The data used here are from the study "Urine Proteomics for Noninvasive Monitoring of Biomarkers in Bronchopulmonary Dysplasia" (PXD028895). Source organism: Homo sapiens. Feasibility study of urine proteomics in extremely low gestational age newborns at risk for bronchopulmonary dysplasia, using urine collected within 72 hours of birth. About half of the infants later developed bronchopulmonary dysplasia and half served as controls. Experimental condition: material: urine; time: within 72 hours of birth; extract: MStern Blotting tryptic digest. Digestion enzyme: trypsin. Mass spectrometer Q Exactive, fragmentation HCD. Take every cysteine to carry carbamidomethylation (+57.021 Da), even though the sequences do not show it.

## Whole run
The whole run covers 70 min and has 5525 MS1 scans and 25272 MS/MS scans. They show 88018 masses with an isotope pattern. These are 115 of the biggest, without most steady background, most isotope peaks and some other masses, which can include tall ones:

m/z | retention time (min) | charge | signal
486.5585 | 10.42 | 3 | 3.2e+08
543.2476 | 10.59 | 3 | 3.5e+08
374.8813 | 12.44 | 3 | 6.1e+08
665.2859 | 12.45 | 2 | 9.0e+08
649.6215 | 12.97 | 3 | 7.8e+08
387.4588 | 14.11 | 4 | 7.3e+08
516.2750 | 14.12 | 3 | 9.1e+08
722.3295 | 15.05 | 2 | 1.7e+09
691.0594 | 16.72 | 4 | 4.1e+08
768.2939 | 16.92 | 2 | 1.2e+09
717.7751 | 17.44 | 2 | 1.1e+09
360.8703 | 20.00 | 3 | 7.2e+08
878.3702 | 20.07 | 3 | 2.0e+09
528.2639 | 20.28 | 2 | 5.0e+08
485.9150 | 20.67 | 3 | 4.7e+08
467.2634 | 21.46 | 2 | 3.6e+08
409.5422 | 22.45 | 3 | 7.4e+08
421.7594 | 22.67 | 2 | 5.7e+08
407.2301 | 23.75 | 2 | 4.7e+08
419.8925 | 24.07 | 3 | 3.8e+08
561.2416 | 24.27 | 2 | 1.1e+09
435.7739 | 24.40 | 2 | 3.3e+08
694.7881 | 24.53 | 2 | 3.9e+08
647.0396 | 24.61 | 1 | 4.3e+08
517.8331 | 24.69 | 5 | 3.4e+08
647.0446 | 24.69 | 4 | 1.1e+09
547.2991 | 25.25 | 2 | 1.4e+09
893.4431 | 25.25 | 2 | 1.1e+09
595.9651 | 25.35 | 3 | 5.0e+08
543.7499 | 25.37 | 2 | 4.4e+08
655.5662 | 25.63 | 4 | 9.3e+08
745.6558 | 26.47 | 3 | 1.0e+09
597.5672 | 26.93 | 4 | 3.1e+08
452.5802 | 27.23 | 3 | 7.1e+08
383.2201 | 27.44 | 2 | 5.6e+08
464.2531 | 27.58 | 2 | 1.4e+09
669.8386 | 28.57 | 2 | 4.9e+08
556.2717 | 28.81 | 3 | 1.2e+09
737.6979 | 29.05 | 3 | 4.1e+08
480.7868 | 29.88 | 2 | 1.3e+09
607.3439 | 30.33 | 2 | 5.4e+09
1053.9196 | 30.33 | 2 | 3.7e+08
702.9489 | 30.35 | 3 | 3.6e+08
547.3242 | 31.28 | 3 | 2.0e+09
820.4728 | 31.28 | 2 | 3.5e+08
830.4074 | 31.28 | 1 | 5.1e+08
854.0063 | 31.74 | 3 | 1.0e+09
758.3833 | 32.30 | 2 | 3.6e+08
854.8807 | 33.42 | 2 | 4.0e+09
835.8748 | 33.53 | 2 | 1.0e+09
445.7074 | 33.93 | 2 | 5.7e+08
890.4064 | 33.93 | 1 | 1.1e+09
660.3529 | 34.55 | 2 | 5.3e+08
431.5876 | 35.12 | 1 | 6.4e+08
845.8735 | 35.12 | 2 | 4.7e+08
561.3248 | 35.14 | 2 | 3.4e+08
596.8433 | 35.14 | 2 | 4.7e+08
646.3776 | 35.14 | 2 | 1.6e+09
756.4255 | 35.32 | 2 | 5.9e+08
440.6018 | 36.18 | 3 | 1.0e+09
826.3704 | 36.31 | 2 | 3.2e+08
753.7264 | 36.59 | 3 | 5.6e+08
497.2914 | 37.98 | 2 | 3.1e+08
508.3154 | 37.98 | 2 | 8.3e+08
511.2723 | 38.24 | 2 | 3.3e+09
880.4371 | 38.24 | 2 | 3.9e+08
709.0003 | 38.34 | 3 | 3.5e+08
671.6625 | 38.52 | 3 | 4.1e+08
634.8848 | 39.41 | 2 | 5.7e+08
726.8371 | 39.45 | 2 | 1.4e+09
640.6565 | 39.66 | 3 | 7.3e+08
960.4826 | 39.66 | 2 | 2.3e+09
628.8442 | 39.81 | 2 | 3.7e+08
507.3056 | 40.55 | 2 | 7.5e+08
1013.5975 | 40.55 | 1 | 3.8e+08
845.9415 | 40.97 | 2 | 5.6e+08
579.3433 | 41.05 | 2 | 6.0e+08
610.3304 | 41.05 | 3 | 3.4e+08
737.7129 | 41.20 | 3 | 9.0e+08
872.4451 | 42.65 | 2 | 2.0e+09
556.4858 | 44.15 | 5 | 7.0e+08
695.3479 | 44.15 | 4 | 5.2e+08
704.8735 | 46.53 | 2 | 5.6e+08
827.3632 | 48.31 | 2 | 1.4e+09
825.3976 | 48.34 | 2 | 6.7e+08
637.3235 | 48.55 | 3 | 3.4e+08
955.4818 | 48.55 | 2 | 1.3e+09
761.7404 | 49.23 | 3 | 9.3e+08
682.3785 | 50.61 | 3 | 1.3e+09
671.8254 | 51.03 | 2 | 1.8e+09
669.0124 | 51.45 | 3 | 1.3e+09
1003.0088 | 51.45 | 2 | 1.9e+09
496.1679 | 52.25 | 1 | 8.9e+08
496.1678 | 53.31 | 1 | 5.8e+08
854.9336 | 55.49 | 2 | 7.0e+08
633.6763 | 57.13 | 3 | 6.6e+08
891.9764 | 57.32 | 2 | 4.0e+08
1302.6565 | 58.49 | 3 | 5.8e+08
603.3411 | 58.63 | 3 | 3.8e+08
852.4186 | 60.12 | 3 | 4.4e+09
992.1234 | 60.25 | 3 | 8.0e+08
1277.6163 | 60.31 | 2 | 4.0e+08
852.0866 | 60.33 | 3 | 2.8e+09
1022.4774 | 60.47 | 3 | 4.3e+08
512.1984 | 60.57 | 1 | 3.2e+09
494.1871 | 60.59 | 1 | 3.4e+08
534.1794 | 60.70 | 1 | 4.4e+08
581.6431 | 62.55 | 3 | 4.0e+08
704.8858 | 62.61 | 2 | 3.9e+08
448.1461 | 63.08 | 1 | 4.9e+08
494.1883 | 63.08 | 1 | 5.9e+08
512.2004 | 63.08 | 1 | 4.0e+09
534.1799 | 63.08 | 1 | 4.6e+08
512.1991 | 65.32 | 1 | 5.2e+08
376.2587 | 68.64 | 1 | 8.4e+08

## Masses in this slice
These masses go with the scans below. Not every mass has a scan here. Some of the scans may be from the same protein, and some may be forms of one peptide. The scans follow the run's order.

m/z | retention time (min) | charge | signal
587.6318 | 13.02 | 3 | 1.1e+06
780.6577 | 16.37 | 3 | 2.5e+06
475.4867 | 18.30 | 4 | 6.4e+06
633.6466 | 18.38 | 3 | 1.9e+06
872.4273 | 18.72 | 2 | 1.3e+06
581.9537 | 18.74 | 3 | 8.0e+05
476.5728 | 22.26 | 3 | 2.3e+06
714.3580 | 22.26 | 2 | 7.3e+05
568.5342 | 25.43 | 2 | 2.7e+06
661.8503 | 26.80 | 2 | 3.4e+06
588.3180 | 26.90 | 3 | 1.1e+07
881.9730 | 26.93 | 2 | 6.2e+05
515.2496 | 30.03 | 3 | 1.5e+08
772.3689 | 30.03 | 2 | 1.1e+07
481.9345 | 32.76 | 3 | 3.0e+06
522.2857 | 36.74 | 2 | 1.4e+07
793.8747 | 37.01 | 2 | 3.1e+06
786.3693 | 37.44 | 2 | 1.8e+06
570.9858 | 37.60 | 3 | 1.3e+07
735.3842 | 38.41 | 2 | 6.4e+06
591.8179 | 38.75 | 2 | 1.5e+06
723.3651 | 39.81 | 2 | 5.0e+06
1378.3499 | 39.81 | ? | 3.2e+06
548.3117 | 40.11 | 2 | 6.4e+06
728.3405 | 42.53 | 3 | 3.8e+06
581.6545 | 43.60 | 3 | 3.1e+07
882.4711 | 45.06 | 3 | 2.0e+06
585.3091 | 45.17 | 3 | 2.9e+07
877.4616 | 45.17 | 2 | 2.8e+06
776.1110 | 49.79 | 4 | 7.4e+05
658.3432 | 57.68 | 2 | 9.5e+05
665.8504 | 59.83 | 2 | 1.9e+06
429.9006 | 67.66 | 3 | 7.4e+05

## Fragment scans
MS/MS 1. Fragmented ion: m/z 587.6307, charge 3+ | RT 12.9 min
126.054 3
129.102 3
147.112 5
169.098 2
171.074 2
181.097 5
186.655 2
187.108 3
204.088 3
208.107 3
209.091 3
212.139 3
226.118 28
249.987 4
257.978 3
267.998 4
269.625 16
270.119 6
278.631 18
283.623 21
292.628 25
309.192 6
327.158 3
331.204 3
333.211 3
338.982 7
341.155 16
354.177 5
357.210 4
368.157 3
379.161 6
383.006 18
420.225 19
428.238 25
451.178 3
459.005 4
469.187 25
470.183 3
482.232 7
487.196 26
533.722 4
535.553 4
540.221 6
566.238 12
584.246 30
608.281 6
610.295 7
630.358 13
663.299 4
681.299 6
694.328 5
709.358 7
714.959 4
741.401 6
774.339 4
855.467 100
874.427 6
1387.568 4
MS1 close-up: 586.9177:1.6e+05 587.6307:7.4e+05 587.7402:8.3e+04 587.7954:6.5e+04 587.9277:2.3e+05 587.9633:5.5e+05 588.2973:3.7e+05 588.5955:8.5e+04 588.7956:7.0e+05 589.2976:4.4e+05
Assignment: QPCTPPPQPQQQQVK
Confidence: 0.80
Other candidates: PQCTPPPQPQQQQVK 0.15
From: Cornifin-A (SPRR1A, P35321), if the peptide is right
Peaks accounted for (top candidate): 129.102: y1-H2O+, 147.112: y1+, 208.107: b2-H2O+, 209.091: b2-NH3+, 226.118: b2+, 354.177: int(QPQ), 357.210: y3-NH3+, 420.225: int(PPPQ), 428.238: y7++, 469.187: b4-H2O+, 482.232: int(QPQQ), 487.196: b4+, 566.238: b5-H2O+, 584.246: b5+, 610.295: int(PQQQQ), 630.358: y5+, 663.299: b6-H2O+, 681.299: b6+, 709.358: int(PQQQQV), 855.467: y7+

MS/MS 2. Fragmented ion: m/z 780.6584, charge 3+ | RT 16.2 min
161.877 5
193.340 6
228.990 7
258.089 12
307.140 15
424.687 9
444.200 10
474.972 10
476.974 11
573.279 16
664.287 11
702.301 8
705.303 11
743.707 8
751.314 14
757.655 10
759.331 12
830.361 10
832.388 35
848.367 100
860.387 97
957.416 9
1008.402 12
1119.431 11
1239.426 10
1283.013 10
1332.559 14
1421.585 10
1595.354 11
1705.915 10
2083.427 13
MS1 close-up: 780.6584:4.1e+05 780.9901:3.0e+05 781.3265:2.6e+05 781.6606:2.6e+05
Assignment: [+27.9949]-RPYQEGTPCSQCPSGYHCK
Confidence: 0.85
Other candidates: anything else 0.15
From: Peptidase inhibitor 16 (PI16, Q6UXB8)
Peaks accounted for: 258.089: int(PC), 307.140: y2+, 424.687: y7++, 444.200: y3+, 573.279: b4+, 664.287: y5+, 751.314: y6+, 759.331: b6+, 830.361: y7-H2O+, 832.388: a7+, 848.367: y7+, 860.387: b7+, 1008.402: y8+, 1119.431: y9-NH3+, 1332.559: b11+

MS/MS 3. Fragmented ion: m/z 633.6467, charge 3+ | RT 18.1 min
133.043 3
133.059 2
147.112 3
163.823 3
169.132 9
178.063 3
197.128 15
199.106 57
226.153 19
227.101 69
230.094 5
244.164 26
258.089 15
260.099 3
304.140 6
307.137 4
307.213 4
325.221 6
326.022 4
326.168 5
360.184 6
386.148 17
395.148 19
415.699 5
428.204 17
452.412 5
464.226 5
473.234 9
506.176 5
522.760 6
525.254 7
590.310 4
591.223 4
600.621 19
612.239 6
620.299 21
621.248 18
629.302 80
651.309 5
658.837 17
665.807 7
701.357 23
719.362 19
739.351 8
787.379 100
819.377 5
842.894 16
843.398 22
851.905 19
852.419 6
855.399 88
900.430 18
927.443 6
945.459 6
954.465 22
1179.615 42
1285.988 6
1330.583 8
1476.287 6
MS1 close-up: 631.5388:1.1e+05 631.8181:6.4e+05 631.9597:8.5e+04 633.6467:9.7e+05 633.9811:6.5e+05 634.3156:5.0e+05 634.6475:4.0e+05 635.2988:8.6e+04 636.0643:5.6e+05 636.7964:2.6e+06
Assignment: VPEPCHPKVPEPCQPK
Confidence: 0.99
From: Cornifin-A (SPRR1A, P35321) (or a close relative)
Peaks accounted for: 133.043: imm C(cam), 147.112: y1+, 169.132: a2+, 197.128: b2+, 199.106: int(PE-CO), 226.153: y2-H2O+, 227.101: int(PE), 230.094: int(PC-CO), 244.164: y2+, 258.089: int(PC), 325.221: int(PKV), 326.168: b3+, 386.148: int(PCQ), 395.148: int(PCH), 428.204: y7++, 464.226: b8-H2O++, 473.234: b8++, 522.760: b9++, 525.254: y13+++, 590.310: y10++, 600.621: y15+++, 612.239: int(PEPCQ), 620.299: int(PCHPK), 629.302: y5+, 658.837: y11++, 719.362: int(PCHPKV), 787.379: y13++, 819.377: b14-H2O++, 842.894: y14-H2O++, 843.398: y14-NH3++, 851.905: y14++, 855.399: y7+, 900.430: y15++, 927.443: b8-H2O+, 945.459: b8+, 954.465: y8+, 1179.615: y10+

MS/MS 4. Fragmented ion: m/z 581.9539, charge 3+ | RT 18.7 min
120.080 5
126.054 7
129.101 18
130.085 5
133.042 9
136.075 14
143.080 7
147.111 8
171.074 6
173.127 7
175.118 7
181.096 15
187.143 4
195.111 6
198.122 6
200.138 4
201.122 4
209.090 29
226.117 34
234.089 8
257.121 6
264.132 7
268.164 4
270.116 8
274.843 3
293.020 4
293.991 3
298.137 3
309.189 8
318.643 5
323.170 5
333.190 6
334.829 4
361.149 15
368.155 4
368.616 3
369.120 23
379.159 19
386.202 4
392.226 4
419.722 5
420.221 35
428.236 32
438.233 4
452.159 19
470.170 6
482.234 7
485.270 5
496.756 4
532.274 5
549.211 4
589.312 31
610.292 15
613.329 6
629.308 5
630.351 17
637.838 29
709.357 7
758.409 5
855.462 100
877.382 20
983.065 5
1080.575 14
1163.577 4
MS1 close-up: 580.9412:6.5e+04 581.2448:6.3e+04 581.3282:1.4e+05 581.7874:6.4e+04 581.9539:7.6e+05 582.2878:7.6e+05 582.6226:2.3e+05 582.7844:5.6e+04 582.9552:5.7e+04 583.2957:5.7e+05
Assignment: [-17.0265]-QPCTPPPQPQQQQVK
Confidence: 0.99
From: Cornifin-A (SPRR1A, P35321)
Peaks accounted for: 129.101: y1-H2O+, 130.085: y1-NH3+, 133.042: imm C(cam), 147.111: y1+, 181.096: a2+, 195.111: int(PP), 198.122: int(PQ-CO), 209.090: b2+, 226.117: int(PQ), 257.121: int(QQ), 323.170: int(PPQ), 369.120: b3+, 419.722: y7-NH3++, 420.221: int(PPPQ), 428.236: y7++, 452.159: b4-H2O+, 470.170: b4+, 482.234: int(QPQQ), 485.270: y4-NH3+, 532.274: y9-NH3++, 549.211: b5-H2O+, 589.312: y10++, 610.292: int(PQQQQ), 613.329: y5-NH3+, 630.351: y5+, 637.838: y11++, 709.357: int(PQQQQV), 758.409: y6+, 855.462: y7+, 1080.575: y9+

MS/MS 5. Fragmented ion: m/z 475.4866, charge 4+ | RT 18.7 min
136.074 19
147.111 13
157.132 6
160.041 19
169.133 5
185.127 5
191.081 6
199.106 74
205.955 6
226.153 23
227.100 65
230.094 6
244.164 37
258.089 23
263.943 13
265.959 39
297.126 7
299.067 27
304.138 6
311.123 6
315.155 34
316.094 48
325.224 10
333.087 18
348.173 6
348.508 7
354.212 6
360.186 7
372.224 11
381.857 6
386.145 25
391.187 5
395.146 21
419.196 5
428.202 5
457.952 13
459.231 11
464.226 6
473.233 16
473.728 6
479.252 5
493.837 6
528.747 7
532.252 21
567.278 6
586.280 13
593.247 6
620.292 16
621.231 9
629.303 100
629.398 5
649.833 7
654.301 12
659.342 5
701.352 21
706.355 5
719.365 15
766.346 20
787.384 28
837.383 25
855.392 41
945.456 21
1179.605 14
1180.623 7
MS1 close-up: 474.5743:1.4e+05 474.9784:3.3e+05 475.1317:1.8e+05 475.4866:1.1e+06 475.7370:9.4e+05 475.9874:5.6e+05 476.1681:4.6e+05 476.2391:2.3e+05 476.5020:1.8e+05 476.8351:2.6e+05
The same neutral mass as scan 3, in a different charge state. Shared peaks include scan 3's b8++, y1+, y2+, y5+, y7+, y7++, y10+ and y13++.
Assignment: VPEPCHPKVPEPCQPK
Confidence: 0.99
From: Cornifin-A (SPRR1A, P35321) (or a close relative)
Peaks accounted for: 147.111: y1+, 169.133: a2+, 226.153: y2-H2O+, 244.164: y2+, 315.155: y5++, 325.224: int(PKV), 354.212: y3-H2O+, 372.224: y3+, 386.145: int(PCQ), 395.146: int(PCH), 419.196: y7-H2O++, 428.202: y7++, 464.226: b8-H2O++, 473.233: b8++, 532.252: y4+, 620.292: int(PCHPK), 629.303: y5+, 649.833: y11-H2O++, 719.365: int(PCHPKV), 787.384: y13++, 837.383: y7-H2O+, 855.392: y7+, 945.456: b8+, 1179.605: y10+

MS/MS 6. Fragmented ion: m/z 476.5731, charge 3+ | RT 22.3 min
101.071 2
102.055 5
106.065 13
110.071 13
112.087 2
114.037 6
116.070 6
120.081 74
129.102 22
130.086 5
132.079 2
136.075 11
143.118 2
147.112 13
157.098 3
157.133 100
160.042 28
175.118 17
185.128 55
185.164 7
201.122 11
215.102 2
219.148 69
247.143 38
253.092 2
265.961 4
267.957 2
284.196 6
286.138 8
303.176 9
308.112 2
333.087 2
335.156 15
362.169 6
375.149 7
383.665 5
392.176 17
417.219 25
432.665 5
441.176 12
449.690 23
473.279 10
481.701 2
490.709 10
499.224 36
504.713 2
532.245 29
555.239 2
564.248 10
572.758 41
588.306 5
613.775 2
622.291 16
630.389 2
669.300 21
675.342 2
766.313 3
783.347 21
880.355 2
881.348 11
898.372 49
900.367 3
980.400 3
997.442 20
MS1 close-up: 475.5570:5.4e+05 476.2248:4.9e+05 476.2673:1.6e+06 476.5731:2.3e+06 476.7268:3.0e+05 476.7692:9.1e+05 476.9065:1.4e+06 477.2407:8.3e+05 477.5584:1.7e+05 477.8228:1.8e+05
Assignment: ALVFVDNHDNQR
Confidence: 0.99
From: Alpha-amylase 1A (AMY1A, P0DUB6) (or a close relative)
Peaks accounted for: 101.071: imm Q, 110.071: imm H, 112.087: imm R-NH3, 120.081: imm F, 157.133: a2+, 175.118: y1+, 185.128: b2+, 215.102: int(VD), 219.148: int(VF-CO), 247.143: int(VF), 253.092: int(HD), 284.196: b3+, 303.176: y2+, 335.156: y5++, 362.169: int(FVD), 383.665: y6-NH3++, 392.176: y6++, 417.219: y3+, 441.176: y7-NH3++, 449.690: y7++, 490.709: y8-NH3++, 499.224: y8++, 532.245: y4+, 564.248: y9-NH3++, 572.758: y9++, 613.775: y10-NH3++, 622.291: y10++, 669.300: y5+, 766.313: y6-NH3+, 783.347: y6+, 880.355: y7-H2O+, 881.348: y7-NH3+, 898.372: y7+, 997.442: y8+

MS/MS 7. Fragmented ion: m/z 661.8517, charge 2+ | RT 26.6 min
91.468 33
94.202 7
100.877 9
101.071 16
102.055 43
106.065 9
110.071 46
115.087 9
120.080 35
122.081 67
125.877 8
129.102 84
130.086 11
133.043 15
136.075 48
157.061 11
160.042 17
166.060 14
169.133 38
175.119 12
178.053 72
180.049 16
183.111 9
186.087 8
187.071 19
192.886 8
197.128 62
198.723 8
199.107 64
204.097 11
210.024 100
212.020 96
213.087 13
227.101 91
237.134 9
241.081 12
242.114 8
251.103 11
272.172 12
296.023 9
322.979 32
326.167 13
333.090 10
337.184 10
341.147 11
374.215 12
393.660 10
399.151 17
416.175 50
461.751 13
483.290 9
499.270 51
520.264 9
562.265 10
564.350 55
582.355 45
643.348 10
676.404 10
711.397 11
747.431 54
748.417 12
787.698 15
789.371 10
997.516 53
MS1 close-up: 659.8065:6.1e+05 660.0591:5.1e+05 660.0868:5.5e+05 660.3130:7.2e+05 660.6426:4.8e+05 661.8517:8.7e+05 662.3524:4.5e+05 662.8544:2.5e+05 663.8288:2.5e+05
Assignment: VPEPGSIKVPDQG
Confidence: 0.65
Other candidates: anything else 0.35
From: Small proline-rich protein 3 (SPRR3, Q9UBC9), if the peptide is right
Peaks accounted for: 101.071: imm Q, 102.055: imm E, 169.133: a2+, 186.087: y2-H2O+, 187.071: y2-NH3+, 197.128: b2+, 204.097: y2+, 326.167: b3+, 399.151: y4-NH3+, 416.175: y4+, 499.270: y10++, 643.348: y6+, 997.516: y10+

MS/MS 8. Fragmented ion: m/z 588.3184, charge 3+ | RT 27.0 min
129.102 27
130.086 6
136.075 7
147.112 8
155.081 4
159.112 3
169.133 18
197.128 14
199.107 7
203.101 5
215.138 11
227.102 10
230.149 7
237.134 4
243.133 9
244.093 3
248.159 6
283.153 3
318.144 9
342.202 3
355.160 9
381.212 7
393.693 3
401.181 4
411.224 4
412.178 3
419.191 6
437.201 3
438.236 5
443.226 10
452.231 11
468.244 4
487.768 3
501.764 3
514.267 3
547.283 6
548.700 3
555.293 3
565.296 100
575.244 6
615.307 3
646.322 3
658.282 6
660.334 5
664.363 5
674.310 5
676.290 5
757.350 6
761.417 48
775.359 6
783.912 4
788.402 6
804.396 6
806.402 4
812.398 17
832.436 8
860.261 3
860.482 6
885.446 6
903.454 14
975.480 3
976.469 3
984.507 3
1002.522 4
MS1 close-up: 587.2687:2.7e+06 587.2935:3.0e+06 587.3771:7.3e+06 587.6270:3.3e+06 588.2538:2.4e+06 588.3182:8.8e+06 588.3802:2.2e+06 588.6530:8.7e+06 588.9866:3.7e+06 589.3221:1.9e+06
Assignment: VPEQGYTKVPVPGYTK
Confidence: 0.99
From: Small proline-rich protein 3 (SPRR3, Q9UBC9)
Peaks accounted for: 129.102: y1-H2O+, 130.086: y1-NH3+, 136.075: imm Y, 147.112: y1+, 155.081: int(PG), 169.133: a2+, 197.128: b2+, 199.107: int(PE-CO), 227.102: int(PE), 230.149: y2-H2O+, 248.159: y2+, 283.153: y5++, 318.144: int(PGY), 355.160: int(PEQ), 381.212: y7++, 411.224: y3+, 412.178: int(PEQG), 419.191: int(PGYT), 437.201: b4-NH3+, 443.226: b8-H2O++, 452.231: b8++, 468.244: y4+, 501.764: b9++, 514.267: int(PVPGY), 547.283: y5-H2O+, 555.293: y15+++, 565.296: y5+, 575.244: int(PEQGY), 646.322: a6+, 664.363: y6+, 674.310: b6+, 676.290: int(PEQGYT), 757.350: b7-H2O+, 761.417: y7+, 775.359: b7+, 783.912: y14++, 832.436: y15++, 860.482: y8+, 885.446: b8-H2O+, 903.454: b8+, 984.507: b9-H2O+, 1002.522: b9+

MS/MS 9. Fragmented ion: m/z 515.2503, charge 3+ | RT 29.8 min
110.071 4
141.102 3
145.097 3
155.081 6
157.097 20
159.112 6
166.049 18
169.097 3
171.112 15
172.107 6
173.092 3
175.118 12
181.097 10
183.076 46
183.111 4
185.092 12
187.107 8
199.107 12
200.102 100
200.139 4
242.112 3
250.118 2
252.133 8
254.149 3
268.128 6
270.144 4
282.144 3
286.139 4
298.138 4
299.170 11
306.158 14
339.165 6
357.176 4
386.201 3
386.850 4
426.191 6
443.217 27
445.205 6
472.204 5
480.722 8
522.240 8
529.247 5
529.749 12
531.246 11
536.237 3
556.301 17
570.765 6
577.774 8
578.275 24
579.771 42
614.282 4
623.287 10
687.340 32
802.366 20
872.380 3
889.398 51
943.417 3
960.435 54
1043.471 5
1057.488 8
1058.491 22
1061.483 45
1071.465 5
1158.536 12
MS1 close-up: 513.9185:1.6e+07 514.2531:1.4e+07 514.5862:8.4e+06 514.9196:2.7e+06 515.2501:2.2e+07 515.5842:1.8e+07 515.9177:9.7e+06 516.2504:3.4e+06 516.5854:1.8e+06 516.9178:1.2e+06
Assignment: AQVSPTASDMLHMR
Confidence: 0.99
From: Peptidase inhibitor 16 (PI16, Q6UXB8)
Peaks accounted for: 110.071: imm H, 145.097: int(TA-CO), 155.081: int(TA-H2O), 157.097: int(SP-CO), 159.112: int(VS-CO), 169.097: int(VS-H2O), 171.112: int(PT-CO), 172.107: a2+, 173.092: int(TA), 175.118: y1+, 181.097: int(PT-H2O), 183.076: b2-NH3+, 185.092: int(SP), 187.107: int(VS), 199.107: int(PT), 200.102: b2+, 268.128: int(SPT-H2O), 270.144: y4-NH3++, 282.144: b3-NH3+, 286.139: int(SPT), 299.170: b3+, 306.158: y2+, 357.176: int(SPTA), 386.201: b4+, 426.191: y3-NH3+, 443.217: y3+, 445.205: y7++, 472.204: y8-NH3++, 480.722: y8++, 522.240: y9-H2O++, 531.246: y9++, 556.301: y4+, 570.765: y10-H2O++, 579.771: y10++, 614.282: y11-H2O++, 623.287: y11++, 687.340: y5+, 802.366: y6+, 872.380: y7-NH3+, 889.398: y7+, 943.417: y8-NH3+, 960.435: y8+, 1043.471: y9-H2O+, 1061.483: y9+, 1158.536: y10+

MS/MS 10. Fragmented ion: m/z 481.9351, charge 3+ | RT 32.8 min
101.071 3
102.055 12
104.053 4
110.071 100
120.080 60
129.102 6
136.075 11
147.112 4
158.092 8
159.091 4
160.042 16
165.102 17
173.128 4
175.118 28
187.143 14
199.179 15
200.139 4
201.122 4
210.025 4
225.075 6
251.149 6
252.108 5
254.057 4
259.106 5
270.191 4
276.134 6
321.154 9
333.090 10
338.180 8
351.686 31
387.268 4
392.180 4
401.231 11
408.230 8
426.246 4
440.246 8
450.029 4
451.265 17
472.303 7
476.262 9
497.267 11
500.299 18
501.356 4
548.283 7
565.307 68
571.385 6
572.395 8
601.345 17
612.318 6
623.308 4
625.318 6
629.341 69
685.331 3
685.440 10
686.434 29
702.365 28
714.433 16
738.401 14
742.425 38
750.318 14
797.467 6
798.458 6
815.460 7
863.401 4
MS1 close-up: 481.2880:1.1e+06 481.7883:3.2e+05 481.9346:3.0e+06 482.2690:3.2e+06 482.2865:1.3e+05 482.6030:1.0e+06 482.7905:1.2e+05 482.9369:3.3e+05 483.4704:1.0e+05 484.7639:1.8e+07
Assignment: RLMVELHNLYR
Confidence: 0.99
From: Peptidase inhibitor 16 (PI16, Q6UXB8)
Peaks accounted for: 102.055: imm E, 104.053: imm M, 110.071: imm H, 136.075: imm Y, 158.092: y1-NH3+, 175.118: y1+, 201.122: b3++, 251.149: int(LH), 252.108: int(HN), 270.191: b2+, 321.154: y2-NH3+, 338.180: y2+, 351.686: y5++, 401.231: b3+, 408.230: y6++, 440.246: b7++, 451.265: y3+, 472.303: a4+, 476.262: precursor-NH3+++, 497.267: b8++, 500.299: b4+, 548.283: y4-NH3+, 565.307: y4+, 601.345: a5+, 612.318: b5-NH3+, 629.341: b5+, 702.365: y5+, 714.433: a6+, 742.425: b6+

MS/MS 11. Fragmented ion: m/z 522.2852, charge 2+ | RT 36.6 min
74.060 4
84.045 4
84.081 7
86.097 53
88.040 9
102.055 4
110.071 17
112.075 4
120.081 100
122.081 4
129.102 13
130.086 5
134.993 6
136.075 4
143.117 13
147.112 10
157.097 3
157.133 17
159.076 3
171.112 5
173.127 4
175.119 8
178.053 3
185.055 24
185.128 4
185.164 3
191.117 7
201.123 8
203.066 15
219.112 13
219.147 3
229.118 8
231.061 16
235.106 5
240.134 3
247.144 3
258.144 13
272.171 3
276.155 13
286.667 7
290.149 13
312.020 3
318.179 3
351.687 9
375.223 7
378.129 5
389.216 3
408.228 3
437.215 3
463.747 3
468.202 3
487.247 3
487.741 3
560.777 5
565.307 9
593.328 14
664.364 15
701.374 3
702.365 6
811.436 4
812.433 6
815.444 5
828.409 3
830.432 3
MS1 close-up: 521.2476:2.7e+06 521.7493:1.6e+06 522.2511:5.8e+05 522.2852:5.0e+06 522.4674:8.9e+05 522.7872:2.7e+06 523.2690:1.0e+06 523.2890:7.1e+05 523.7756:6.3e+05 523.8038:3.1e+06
Assignment: VELHNLYR
Confidence: 0.30
Other candidates: anything else 0.70
From: Peptidase inhibitor 16 (PI16, Q6UXB8), if the peptide is right
Peaks accounted for: 84.045: imm E-H2O, 86.097: imm L/I, 102.055: imm E, 110.071: imm H, 136.075: imm Y, 175.119: y1+, 201.123: a2+, 229.118: b2+, 240.134: b4++, 351.687: y5++, 408.228: y6++, 463.747: y7-H2O++, 565.307: y4+, 702.365: y5+, 815.444: y6+

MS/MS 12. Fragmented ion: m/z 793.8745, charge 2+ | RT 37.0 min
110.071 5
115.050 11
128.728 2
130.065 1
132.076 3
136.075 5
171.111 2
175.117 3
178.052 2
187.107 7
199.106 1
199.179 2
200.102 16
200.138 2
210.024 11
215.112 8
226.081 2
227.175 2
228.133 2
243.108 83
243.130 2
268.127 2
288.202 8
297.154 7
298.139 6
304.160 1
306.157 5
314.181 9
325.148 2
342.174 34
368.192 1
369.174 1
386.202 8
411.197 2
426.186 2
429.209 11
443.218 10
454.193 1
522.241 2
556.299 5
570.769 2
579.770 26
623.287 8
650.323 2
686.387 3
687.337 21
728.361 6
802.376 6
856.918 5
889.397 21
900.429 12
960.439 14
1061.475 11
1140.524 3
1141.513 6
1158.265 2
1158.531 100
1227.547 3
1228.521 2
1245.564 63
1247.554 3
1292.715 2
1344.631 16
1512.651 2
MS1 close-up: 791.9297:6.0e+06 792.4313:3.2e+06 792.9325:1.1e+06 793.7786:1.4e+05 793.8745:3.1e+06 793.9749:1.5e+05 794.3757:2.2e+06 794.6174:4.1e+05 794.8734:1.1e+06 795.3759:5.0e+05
Relative to scan 9, this peptide measures about 43.01 Da heavier. Recurring here: that scan's y5+, y6+, y7+, y8+, y9+, y10+, y10++ and y11++. Moved by the same mass: that scan's b2+ to 243.108, b3+ to 342.174, b4+ to 429.209.
Assignment: [+43.0058]-AQVSPTASDMLHMR
Confidence: 0.85
Other candidates: anything else 0.15
From: Peptidase inhibitor 16 (PI16, Q6UXB8)
Peaks accounted for: 110.071: imm H, 115.050: b1+, 171.111: int(PT-CO), 175.117: y1+, 187.107: int(VS), 199.106: int(PT), 200.138: int(QV-CO), 215.112: a2+, 226.081: b2-NH3+, 228.133: int(QV), 243.108: b2+, 306.157: y2+, 314.181: a3+, 325.148: b3-NH3+, 342.174: b3+, 411.197: b4-H2O+, 426.186: y3-NH3+, 429.209: b4+, 443.218: y3+, 522.241: y9-H2O++, 556.299: y4+, 570.769: y10-H2O++, 579.770: y10++, 623.287: y11++, 687.337: y5+, 802.376: y6+, 889.397: y7+, 960.439: y8+, 1061.475: y9+, 1140.524: y10-H2O+, 1141.513: y10-NH3+, 1158.531: y10+, 1227.547: y11-H2O+, 1228.521: y11-NH3+, 1245.564: y11+, 1344.631: y12+

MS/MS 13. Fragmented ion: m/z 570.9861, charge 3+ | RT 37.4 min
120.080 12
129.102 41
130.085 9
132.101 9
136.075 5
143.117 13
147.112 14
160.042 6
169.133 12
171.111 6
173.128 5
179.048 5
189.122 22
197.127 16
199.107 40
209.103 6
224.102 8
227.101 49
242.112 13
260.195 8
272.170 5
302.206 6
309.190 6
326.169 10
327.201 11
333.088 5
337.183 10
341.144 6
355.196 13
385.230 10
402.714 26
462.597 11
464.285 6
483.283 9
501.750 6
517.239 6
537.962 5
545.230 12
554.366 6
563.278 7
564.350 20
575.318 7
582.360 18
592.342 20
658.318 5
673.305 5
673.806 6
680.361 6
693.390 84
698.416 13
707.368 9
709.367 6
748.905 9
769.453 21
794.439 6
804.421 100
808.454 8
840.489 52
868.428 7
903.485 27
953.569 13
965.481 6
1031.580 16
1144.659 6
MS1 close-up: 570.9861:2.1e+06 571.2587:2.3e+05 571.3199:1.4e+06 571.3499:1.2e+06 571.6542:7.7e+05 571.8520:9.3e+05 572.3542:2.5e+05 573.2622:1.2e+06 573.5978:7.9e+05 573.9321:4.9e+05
Assignment: VPEPGSIKVPDQGFIK
Confidence: 0.99
From: Small proline-rich protein 3 (SPRR3, Q9UBC9)
Peaks accounted for: 120.080: imm F, 129.102: y1-H2O+, 130.085: y1-NH3+, 147.112: y1+, 169.133: a2+, 197.127: b2+, 199.107: int(PE-CO), 224.102: int(PGS-H2O), 227.101: int(PE), 242.112: int(PGS), 260.195: y2+, 326.169: b3+, 341.144: int(PDQ), 355.196: int(PGSI), 402.714: y7++, 462.597: y13+++, 464.285: y4+, 537.962: y15+++, 545.230: int(PDQGF), 575.318: y5-NH3+, 582.360: int(PGSIKV), 592.342: y5+, 658.318: int(PDQGFI), 680.361: b7+, 693.390: y13++, 707.368: y6+, 748.905: y14-H2O++, 804.421: y7+, 808.454: b8+, 903.485: y8+, 1031.580: y9+, 1144.659: y10+
Probable co-eluting peptide: KLVAASQAALGL [z=2] - 132.101: y1+, 189.122: y2+, 302.206: y3+, 698.416: b7+, 769.453: b8+, 840.489: b9+, 953.569: b10+

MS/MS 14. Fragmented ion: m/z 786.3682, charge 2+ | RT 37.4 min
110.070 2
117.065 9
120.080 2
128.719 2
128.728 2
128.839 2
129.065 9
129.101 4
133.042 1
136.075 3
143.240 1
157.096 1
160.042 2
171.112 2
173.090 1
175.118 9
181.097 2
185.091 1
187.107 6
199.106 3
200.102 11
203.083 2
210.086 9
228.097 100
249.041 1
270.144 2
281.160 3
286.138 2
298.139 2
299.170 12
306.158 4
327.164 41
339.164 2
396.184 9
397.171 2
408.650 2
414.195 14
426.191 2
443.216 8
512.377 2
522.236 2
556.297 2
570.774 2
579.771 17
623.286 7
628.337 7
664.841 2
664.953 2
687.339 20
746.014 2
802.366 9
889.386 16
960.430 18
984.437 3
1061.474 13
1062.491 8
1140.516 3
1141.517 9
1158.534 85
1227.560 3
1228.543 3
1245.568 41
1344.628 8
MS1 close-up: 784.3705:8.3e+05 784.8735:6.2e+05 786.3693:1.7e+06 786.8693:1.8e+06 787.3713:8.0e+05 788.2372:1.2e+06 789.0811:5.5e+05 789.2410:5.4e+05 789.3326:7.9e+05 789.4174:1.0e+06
Compared with scan 9, the neutral mass is about 27.99 Da heavier. Recurring here: that scan's y4+, y5+, y6+, y8+, y9+, y10+, y10++ and y11++. Moved by the same mass: that scan's b2+ to 228.097, b3+ to 327.164, b4+ to 414.195.
Assignment: [+27.9949]-AQVSPTASDMLHMR
Confidence: 0.90
From: Peptidase inhibitor 16 (PI16, Q6UXB8)
Peaks accounted for: 110.070: imm H, 157.096: int(SP-CO), 171.112: int(PT-CO), 173.090: int(TA), 175.118: y1+, 181.097: int(PT-H2O), 185.091: int(SP), 187.107: int(VS), 199.106: int(PT), 200.102: a2+, 210.086: b2-H2O+, 228.097: b2+, 270.144: int(PTA), 286.138: int(SPT), 299.170: a3+, 306.158: y2+, 327.164: b3+, 396.184: b4-H2O+, 397.171: b4-NH3+, 414.195: b4+, 426.191: y3-NH3+, 443.216: y3+, 522.236: y9-H2O++, 556.297: y4+, 579.771: y10++, 623.286: y11++, 687.339: y5+, 802.366: y6+, 960.430: y8+, 1061.474: y9+, 1140.516: y10-H2O+, 1141.517: y10-NH3+, 1158.534: y10+, 1227.560: y11-H2O+, 1228.543: y11-NH3+, 1245.568: y11+, 1344.628: y12+

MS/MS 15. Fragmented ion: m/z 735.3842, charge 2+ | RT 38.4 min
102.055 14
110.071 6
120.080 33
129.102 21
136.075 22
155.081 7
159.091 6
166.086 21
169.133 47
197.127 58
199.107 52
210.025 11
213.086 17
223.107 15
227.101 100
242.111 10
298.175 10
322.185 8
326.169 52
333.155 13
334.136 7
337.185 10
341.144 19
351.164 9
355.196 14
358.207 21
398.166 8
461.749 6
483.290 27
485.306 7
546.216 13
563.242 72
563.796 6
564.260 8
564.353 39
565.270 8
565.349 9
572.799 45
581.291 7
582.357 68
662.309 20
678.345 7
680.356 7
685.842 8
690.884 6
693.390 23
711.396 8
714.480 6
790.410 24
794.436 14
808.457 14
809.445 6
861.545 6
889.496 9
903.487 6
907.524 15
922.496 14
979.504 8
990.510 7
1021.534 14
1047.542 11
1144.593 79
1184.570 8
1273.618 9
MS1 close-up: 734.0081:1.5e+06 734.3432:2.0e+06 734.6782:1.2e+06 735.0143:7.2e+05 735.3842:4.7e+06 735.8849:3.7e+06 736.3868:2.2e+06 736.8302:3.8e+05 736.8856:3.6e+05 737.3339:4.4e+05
Compared with scan 13, the neutral mass is about 241.18 Da lighter. Shared peaks include scan 13's b2+, b3+, b7+ and b8+. Shifted by that mass: scan 13's y4+ to 223.107 (y2+ here), y5+ to 351.164 (y3+ here), y7+ to 563.242 (y5+ here), y8+ to 662.309 (y6+ here), y9+ to 790.410 (y7+ here).
Assignment: VPEPGSIKVPDQGF
Confidence: 0.99
From: Small proline-rich protein 3 (SPRR3, Q9UBC9)
Peaks accounted for: 102.055: imm E, 120.080: imm F, 155.081: int(PG), 166.086: y1+, 169.133: a2+, 197.127: b2+, 199.107: int(PE-CO), 213.086: int(PD), 223.107: y2+, 227.101: int(PE), 242.111: int(PGS), 298.175: a3+, 326.169: b3+, 333.155: y3-H2O+, 334.136: y3-NH3+, 341.144: int(PDQ), 351.164: y3+, 355.196: int(PGSI), 398.166: int(PDQG), 483.290: int(PGSIK), 546.216: y5-NH3+, 563.242: y5+, 563.796: y11-H2O++, 572.799: y11++, 581.291: int(PEPGSI), 582.357: int(PGSIKV), 662.309: y6+, 680.356: b7+, 685.842: y13++, 790.410: y7+, 808.457: b8+, 903.487: y8+, 907.524: b9+, 990.510: y9+, 1047.542: y10+, 1144.593: y11+

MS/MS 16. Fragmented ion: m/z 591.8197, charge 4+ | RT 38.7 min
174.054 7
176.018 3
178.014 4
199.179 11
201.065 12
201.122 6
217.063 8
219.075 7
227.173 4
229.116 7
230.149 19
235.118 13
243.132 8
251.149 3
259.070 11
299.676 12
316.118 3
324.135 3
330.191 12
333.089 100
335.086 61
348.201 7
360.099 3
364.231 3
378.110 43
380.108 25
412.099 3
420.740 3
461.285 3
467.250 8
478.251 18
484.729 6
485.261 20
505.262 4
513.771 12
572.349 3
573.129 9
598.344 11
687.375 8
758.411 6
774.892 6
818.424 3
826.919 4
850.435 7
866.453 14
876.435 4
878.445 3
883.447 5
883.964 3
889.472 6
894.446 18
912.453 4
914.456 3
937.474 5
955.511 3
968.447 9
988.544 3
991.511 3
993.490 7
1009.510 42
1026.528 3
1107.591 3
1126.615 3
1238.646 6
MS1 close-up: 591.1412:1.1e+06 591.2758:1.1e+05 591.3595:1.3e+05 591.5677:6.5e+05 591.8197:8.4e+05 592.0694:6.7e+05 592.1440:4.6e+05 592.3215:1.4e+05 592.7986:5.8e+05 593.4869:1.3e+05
Assignment: LEELILEDTSLSPEERKFSK isolated at M+1
Confidence: 0.60
Other candidates: anything else 0.40
From: N-alpha-acetyltransferase 25, NatB auxiliary subunit (NAA25, Q14CX7), if the peptide is right
Peaks accounted for: 243.132: b2+, 467.250: b4-H2O+, 485.261: b4+, 598.344: b5+, 826.919: y14++, 883.447: y15++, 937.474: b8-H2O+, 955.511: b8+, 1107.591: y9+, 1238.646: b11-H2O+

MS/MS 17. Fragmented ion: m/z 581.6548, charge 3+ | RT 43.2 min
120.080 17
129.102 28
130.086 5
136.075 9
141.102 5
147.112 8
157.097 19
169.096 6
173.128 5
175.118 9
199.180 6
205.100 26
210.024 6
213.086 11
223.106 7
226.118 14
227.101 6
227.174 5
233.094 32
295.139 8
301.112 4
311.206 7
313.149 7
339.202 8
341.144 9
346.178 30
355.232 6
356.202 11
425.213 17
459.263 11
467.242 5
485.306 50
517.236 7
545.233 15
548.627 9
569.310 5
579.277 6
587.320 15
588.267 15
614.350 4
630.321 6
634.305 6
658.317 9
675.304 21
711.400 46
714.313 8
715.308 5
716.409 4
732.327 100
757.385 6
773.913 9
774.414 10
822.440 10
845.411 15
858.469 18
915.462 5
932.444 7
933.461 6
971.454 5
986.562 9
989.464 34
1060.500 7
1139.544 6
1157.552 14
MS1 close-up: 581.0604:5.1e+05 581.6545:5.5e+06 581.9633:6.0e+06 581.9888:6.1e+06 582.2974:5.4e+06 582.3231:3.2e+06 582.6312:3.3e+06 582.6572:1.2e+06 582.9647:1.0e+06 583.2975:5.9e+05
Assignment: VPDQGFIKFPEPGAIK
Confidence: 0.99
From: Small proline-rich protein 3 (SPRR3, Q9UBC9)
Peaks accounted for: 120.080: imm F, 129.102: y1-H2O+, 130.086: y1-NH3+, 147.112: y1+, 226.118: int(PGA), 301.112: int(DQG), 339.202: int(PGAI), 341.144: int(PDQ), 356.202: y7++, 485.306: y5+, 545.233: int(PDQGF), 548.627: y15+++, 614.350: y6+, 658.317: int(PDQGFI), 711.400: y7+, 757.385: b7+, 773.913: y14++, 774.414: y14++ isotope, 822.440: y15++, 858.469: y8+, 986.562: y9+
Probable co-eluting peptide: TMLLQPAGSLGSYSYR [z=3] - 175.118: y1+, 233.094: b2+, 346.178: b3+, 425.213: y3+, 459.263: b4+, 587.320: b5+, 675.304: y5+, 732.327: y6+, 845.411: y7+, 932.444: y8+, 989.464: y9+, 1060.500: y10+, 1157.552: y11+

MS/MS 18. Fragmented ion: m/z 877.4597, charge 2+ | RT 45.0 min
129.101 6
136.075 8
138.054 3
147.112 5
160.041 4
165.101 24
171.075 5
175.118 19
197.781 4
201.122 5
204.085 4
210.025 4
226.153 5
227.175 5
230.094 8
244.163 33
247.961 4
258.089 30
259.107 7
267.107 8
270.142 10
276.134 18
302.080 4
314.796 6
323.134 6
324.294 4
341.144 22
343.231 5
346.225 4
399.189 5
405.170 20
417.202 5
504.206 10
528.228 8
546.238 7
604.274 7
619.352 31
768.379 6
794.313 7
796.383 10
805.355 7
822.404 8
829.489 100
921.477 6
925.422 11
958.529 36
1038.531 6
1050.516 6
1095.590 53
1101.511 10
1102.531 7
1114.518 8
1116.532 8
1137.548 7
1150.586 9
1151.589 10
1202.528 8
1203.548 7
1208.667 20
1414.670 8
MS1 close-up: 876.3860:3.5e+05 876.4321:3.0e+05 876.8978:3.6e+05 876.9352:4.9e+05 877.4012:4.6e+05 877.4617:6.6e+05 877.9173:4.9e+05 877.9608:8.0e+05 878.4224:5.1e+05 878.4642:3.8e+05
Assignment: STVEELHEPIPSLFR
Confidence: 0.99
From: Twisted gastrulation protein homolog 1 (TWSG1, Q9GZX9)
Peaks accounted for: 171.075: b2-H2O+, 175.118: y1+, 201.122: int(TV), 267.107: int(HE), 270.142: b3-H2O+, 399.189: b4-H2O+, 528.228: b5-H2O+, 546.238: b5+, 619.352: y5+, 796.383: b7+, 829.489: y7+, 925.422: b8+, 958.529: y8+, 1095.590: y9+, 1208.667: y10+

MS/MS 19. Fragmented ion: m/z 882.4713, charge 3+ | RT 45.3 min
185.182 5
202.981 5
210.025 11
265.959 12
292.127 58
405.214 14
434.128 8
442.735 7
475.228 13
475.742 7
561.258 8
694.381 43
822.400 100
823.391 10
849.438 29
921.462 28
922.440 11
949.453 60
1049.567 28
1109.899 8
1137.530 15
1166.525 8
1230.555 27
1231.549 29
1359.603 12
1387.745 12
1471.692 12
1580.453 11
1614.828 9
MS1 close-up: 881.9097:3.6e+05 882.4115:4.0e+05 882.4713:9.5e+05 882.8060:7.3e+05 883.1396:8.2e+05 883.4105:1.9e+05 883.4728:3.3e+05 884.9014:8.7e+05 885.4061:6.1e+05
Assignment: VPDQGFIKFPEPGAIKVPEQGYTK
Confidence: 0.60
Other candidates: anything else 0.40
From: Small proline-rich protein 3 (SPRR3, Q9UBC9), if the peptide is right
Peaks accounted for: 694.381: y13++, 822.400: y7+, 921.462: y8+, 1049.567: y9+, 1387.745: y13+

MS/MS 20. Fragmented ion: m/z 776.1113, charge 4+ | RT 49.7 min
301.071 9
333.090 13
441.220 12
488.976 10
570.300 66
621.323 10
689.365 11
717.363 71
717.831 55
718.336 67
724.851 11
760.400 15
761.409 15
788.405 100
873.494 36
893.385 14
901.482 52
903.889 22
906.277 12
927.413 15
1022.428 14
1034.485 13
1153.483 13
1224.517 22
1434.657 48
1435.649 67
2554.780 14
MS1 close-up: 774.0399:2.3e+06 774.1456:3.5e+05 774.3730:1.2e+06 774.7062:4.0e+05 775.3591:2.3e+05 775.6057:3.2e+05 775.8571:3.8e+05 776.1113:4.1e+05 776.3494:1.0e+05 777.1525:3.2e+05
Assignment: RGENLFAITDEGM[+15.9949]DVPLAMEEWHHER isolated at M+3
Confidence: 0.90
From: Peptidase inhibitor 16 (PI16, Q6UXB8)
Peaks accounted for: 441.220: y3+, 570.300: b5+, 717.363: b6+, 717.831: y11++, 718.336: y11++ isotope, 788.405: b7+, 873.494: a8+, 893.385: y6+, 901.482: b8+, 1022.428: y7+, 1153.483: y8+, 1224.517: y9+, 1434.657: y11+, 1435.649: y11+ isotope

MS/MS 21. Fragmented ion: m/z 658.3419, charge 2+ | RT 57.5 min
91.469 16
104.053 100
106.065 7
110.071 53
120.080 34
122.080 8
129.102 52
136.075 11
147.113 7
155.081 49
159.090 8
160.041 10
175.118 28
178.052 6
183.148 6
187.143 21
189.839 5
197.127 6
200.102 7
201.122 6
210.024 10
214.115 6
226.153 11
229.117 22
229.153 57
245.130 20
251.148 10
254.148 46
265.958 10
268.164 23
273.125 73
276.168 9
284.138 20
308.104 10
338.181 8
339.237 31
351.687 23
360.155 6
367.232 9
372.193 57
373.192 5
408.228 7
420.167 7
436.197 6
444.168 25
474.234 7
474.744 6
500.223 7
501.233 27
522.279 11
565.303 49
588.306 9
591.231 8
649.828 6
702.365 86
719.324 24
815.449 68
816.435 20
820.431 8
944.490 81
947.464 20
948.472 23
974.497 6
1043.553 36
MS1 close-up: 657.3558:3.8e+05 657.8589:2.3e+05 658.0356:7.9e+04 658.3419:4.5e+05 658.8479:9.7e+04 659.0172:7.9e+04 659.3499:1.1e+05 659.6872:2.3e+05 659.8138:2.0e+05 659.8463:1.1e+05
Compared with scan 10, the neutral mass is about 128.11 Da lighter. Shared peaks include that scan's y1+, y2+, y4+, y5+, y5++ and y6++. Shifted by that mass: that scan's b3+ to 273.125 (b2+ here), b4+ to 372.193 (b3+ here), b5+ to 501.233 (b4+ here).
Assignment: [+27.9949]-LMVELHNLYR
Confidence: 0.85
Other candidates: anything else 0.15
From: Peptidase inhibitor 16 (PI16, Q6UXB8)
Peaks accounted for: 104.053: imm M, 110.071: imm H, 136.075: imm Y, 175.118: y1+, 201.122: int(VE-CO), 229.117: int(VE), 245.130: a2+, 251.148: int(LH), 273.125: b2+, 338.181: y2+, 351.687: y5++, 360.155: int(MVE), 372.193: b3+, 408.228: y6++, 501.233: b4+, 522.279: y8++, 565.303: y4+, 649.828: precursor-NH3++, 702.365: y5+, 815.449: y6+, 944.490: y7+, 1043.553: y8+

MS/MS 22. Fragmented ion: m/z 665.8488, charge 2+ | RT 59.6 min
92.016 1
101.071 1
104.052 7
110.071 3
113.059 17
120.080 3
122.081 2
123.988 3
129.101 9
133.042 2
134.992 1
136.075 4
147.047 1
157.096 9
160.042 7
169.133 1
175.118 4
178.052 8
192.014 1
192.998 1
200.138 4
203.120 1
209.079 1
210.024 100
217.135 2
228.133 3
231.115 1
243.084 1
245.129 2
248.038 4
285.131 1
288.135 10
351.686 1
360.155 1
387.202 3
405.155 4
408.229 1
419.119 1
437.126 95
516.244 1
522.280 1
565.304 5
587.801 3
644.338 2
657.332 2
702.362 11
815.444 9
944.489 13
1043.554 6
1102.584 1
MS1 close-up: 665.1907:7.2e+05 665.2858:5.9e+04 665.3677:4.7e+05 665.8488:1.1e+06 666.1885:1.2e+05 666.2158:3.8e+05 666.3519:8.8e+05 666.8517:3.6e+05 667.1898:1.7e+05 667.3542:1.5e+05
Relative to scan 21, this peptide measures about 15.01 Da heavier. The peaks in common include scan 21's y4+, y5+, y5++, y6+, y6++, y7+, y8+ and y8++. Shifted by that mass: scan 21's b2+ to 288.135, b3+ to 387.202, b4+ to 516.244.
Assignment: [+43.0058]-LMVELHNLYR
Confidence: 0.90
From: Peptidase inhibitor 16 (PI16, Q6UXB8)
Peaks accounted for: 104.052: imm M, 110.071: imm H, 129.101: a1+, 136.075: imm Y, 157.096: b1+, 175.118: y1+, 288.135: b2+, 351.686: y5++, 360.155: int(MVE), 387.202: b3+, 408.229: y6++, 516.244: b4+, 522.280: y8++, 565.304: y4+, 587.801: y9++, 657.332: precursor-NH3++, 702.362: y5+, 815.444: y6+, 944.489: y7+, 1043.554: y8+

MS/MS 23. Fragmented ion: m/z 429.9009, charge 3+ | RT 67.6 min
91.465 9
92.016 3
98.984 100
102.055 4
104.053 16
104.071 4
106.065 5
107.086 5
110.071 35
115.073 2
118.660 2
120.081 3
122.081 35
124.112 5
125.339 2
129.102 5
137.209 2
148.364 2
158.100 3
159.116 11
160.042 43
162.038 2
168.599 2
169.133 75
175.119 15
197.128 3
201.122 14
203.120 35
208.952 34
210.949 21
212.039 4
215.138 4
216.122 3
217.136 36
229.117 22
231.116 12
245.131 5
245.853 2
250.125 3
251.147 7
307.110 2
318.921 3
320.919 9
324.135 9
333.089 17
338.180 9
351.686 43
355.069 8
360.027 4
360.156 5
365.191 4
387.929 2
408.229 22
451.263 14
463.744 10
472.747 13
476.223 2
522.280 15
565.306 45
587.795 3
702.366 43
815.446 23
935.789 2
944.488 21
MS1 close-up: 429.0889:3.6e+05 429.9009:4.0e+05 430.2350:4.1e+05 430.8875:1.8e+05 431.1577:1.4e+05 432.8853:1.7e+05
Against scan 21, this peptide measures about 27.99 Da lighter. Shared peaks include scan 21's y2+, y4+, y5+, y5++, y6+, y6++, y7+ and y8++. Moved by the same mass: scan 21's b2+ to 245.131.
Assignment: LMVELHNLYR
Confidence: 0.99
From: Peptidase inhibitor 16 (PI16, Q6UXB8)
Peaks accounted for: 102.055: imm E, 104.053: imm M, 110.071: imm H, 175.119: y1+, 217.136: a2+, 245.131: b2+, 338.180: y2+, 351.686: y5++, 360.156: int(MVE), 365.191: int(LHN), 408.229: y6++, 451.263: y3+, 463.744: y7-H2O++, 472.747: y7++, 522.280: y8++, 565.306: y4+, 587.795: y9++, 702.366: y5+, 815.446: y6+, 944.488: y7+

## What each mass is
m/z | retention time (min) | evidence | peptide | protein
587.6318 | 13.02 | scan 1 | QPCTPPPQPQQQQVK (uncertain) | SPRR1A, if the peptide is right
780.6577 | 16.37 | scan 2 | [+27.9949]-RPYQEGTPCSQCPSGYHCK | PI16
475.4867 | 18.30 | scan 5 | VPEPCHPKVPEPCQPK | SPRR1A (or a close relative)
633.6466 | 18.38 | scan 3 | VPEPCHPKVPEPCQPK | SPRR1A (or a close relative)
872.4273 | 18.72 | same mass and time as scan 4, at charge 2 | [-17.0265]-QPCTPPPQPQQQQVK | SPRR1A
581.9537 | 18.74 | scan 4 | [-17.0265]-QPCTPPPQPQQQQVK | SPRR1A
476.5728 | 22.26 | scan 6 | ALVFVDNHDNQR | AMY1A (or a close relative)
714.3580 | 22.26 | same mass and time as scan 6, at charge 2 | ALVFVDNHDNQR | AMY1A (or a close relative)
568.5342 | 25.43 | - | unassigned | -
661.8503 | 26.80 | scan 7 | VPEPGSIKVPDQG (uncertain) | SPRR3, if the peptide is right
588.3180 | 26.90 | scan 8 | VPEQGYTKVPVPGYTK | SPRR3
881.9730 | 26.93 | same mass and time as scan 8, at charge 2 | VPEQGYTKVPVPGYTK | SPRR3
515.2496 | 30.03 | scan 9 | AQVSPTASDMLHMR | PI16
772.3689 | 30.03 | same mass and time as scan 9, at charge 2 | AQVSPTASDMLHMR | PI16
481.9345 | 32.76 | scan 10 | RLMVELHNLYR | PI16
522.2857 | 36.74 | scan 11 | VELHNLYR (only a guess) | PI16, if the peptide is right
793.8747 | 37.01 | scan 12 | [+43.0058]-AQVSPTASDMLHMR | PI16
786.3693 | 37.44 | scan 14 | [+27.9949]-AQVSPTASDMLHMR | PI16
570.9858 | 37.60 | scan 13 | VPEPGSIKVPDQGFIK | SPRR3
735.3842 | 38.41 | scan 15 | VPEPGSIKVPDQGF | SPRR3
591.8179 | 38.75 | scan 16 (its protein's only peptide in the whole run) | LEELILEDTSLSPEERKFSK isolated at M+1 (uncertain) | NAA25, if the peptide is right (rests on one peptide)
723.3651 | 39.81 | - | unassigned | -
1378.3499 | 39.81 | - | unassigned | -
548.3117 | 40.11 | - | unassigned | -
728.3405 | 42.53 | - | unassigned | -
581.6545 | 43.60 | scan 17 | VPDQGFIKFPEPGAIK | SPRR3
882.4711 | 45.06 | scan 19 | VPDQGFIKFPEPGAIKVPEQGYTK (uncertain) | SPRR3, if the peptide is right
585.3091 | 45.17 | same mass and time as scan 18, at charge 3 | STVEELHEPIPSLFR | TWSG1
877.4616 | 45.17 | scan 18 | STVEELHEPIPSLFR | TWSG1
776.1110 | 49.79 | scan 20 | RGENLFAITDEGM[+15.9949]DVPLAMEEWHHER isolated at M+3 | PI16
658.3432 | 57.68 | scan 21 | [+27.9949]-LMVELHNLYR | PI16
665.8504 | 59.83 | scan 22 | [+43.0058]-LMVELHNLYR | PI16
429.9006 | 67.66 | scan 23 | LMVELHNLYR | PI16

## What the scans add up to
- Scans 2, 9, 10, 12, 14, 20, 21, 22 and 23: 5 peptides of Peptidase inhibitor 16 (PI16, Q6UXB8). These scans cover residues 34-58, 85-110 and 175-193 of its 463 residues. Scan 11 may belong here too.
- Scans 3, 4 and 5: 2 peptides of Cornifin-A (SPRR1A, P35321). These scans cover residues 8-22 and 45-60 of its 89 residues. 1 of the peptides could also come from a close relative. Scan 1 may belong here too.
- Scans 8, 13, 15 and 17: 4 peptides of Small proline-rich protein 3 (SPRR3, Q9UBC9). These scans cover residues 109-148 of its 169 residues. Scans 7 and 19 may belong here too.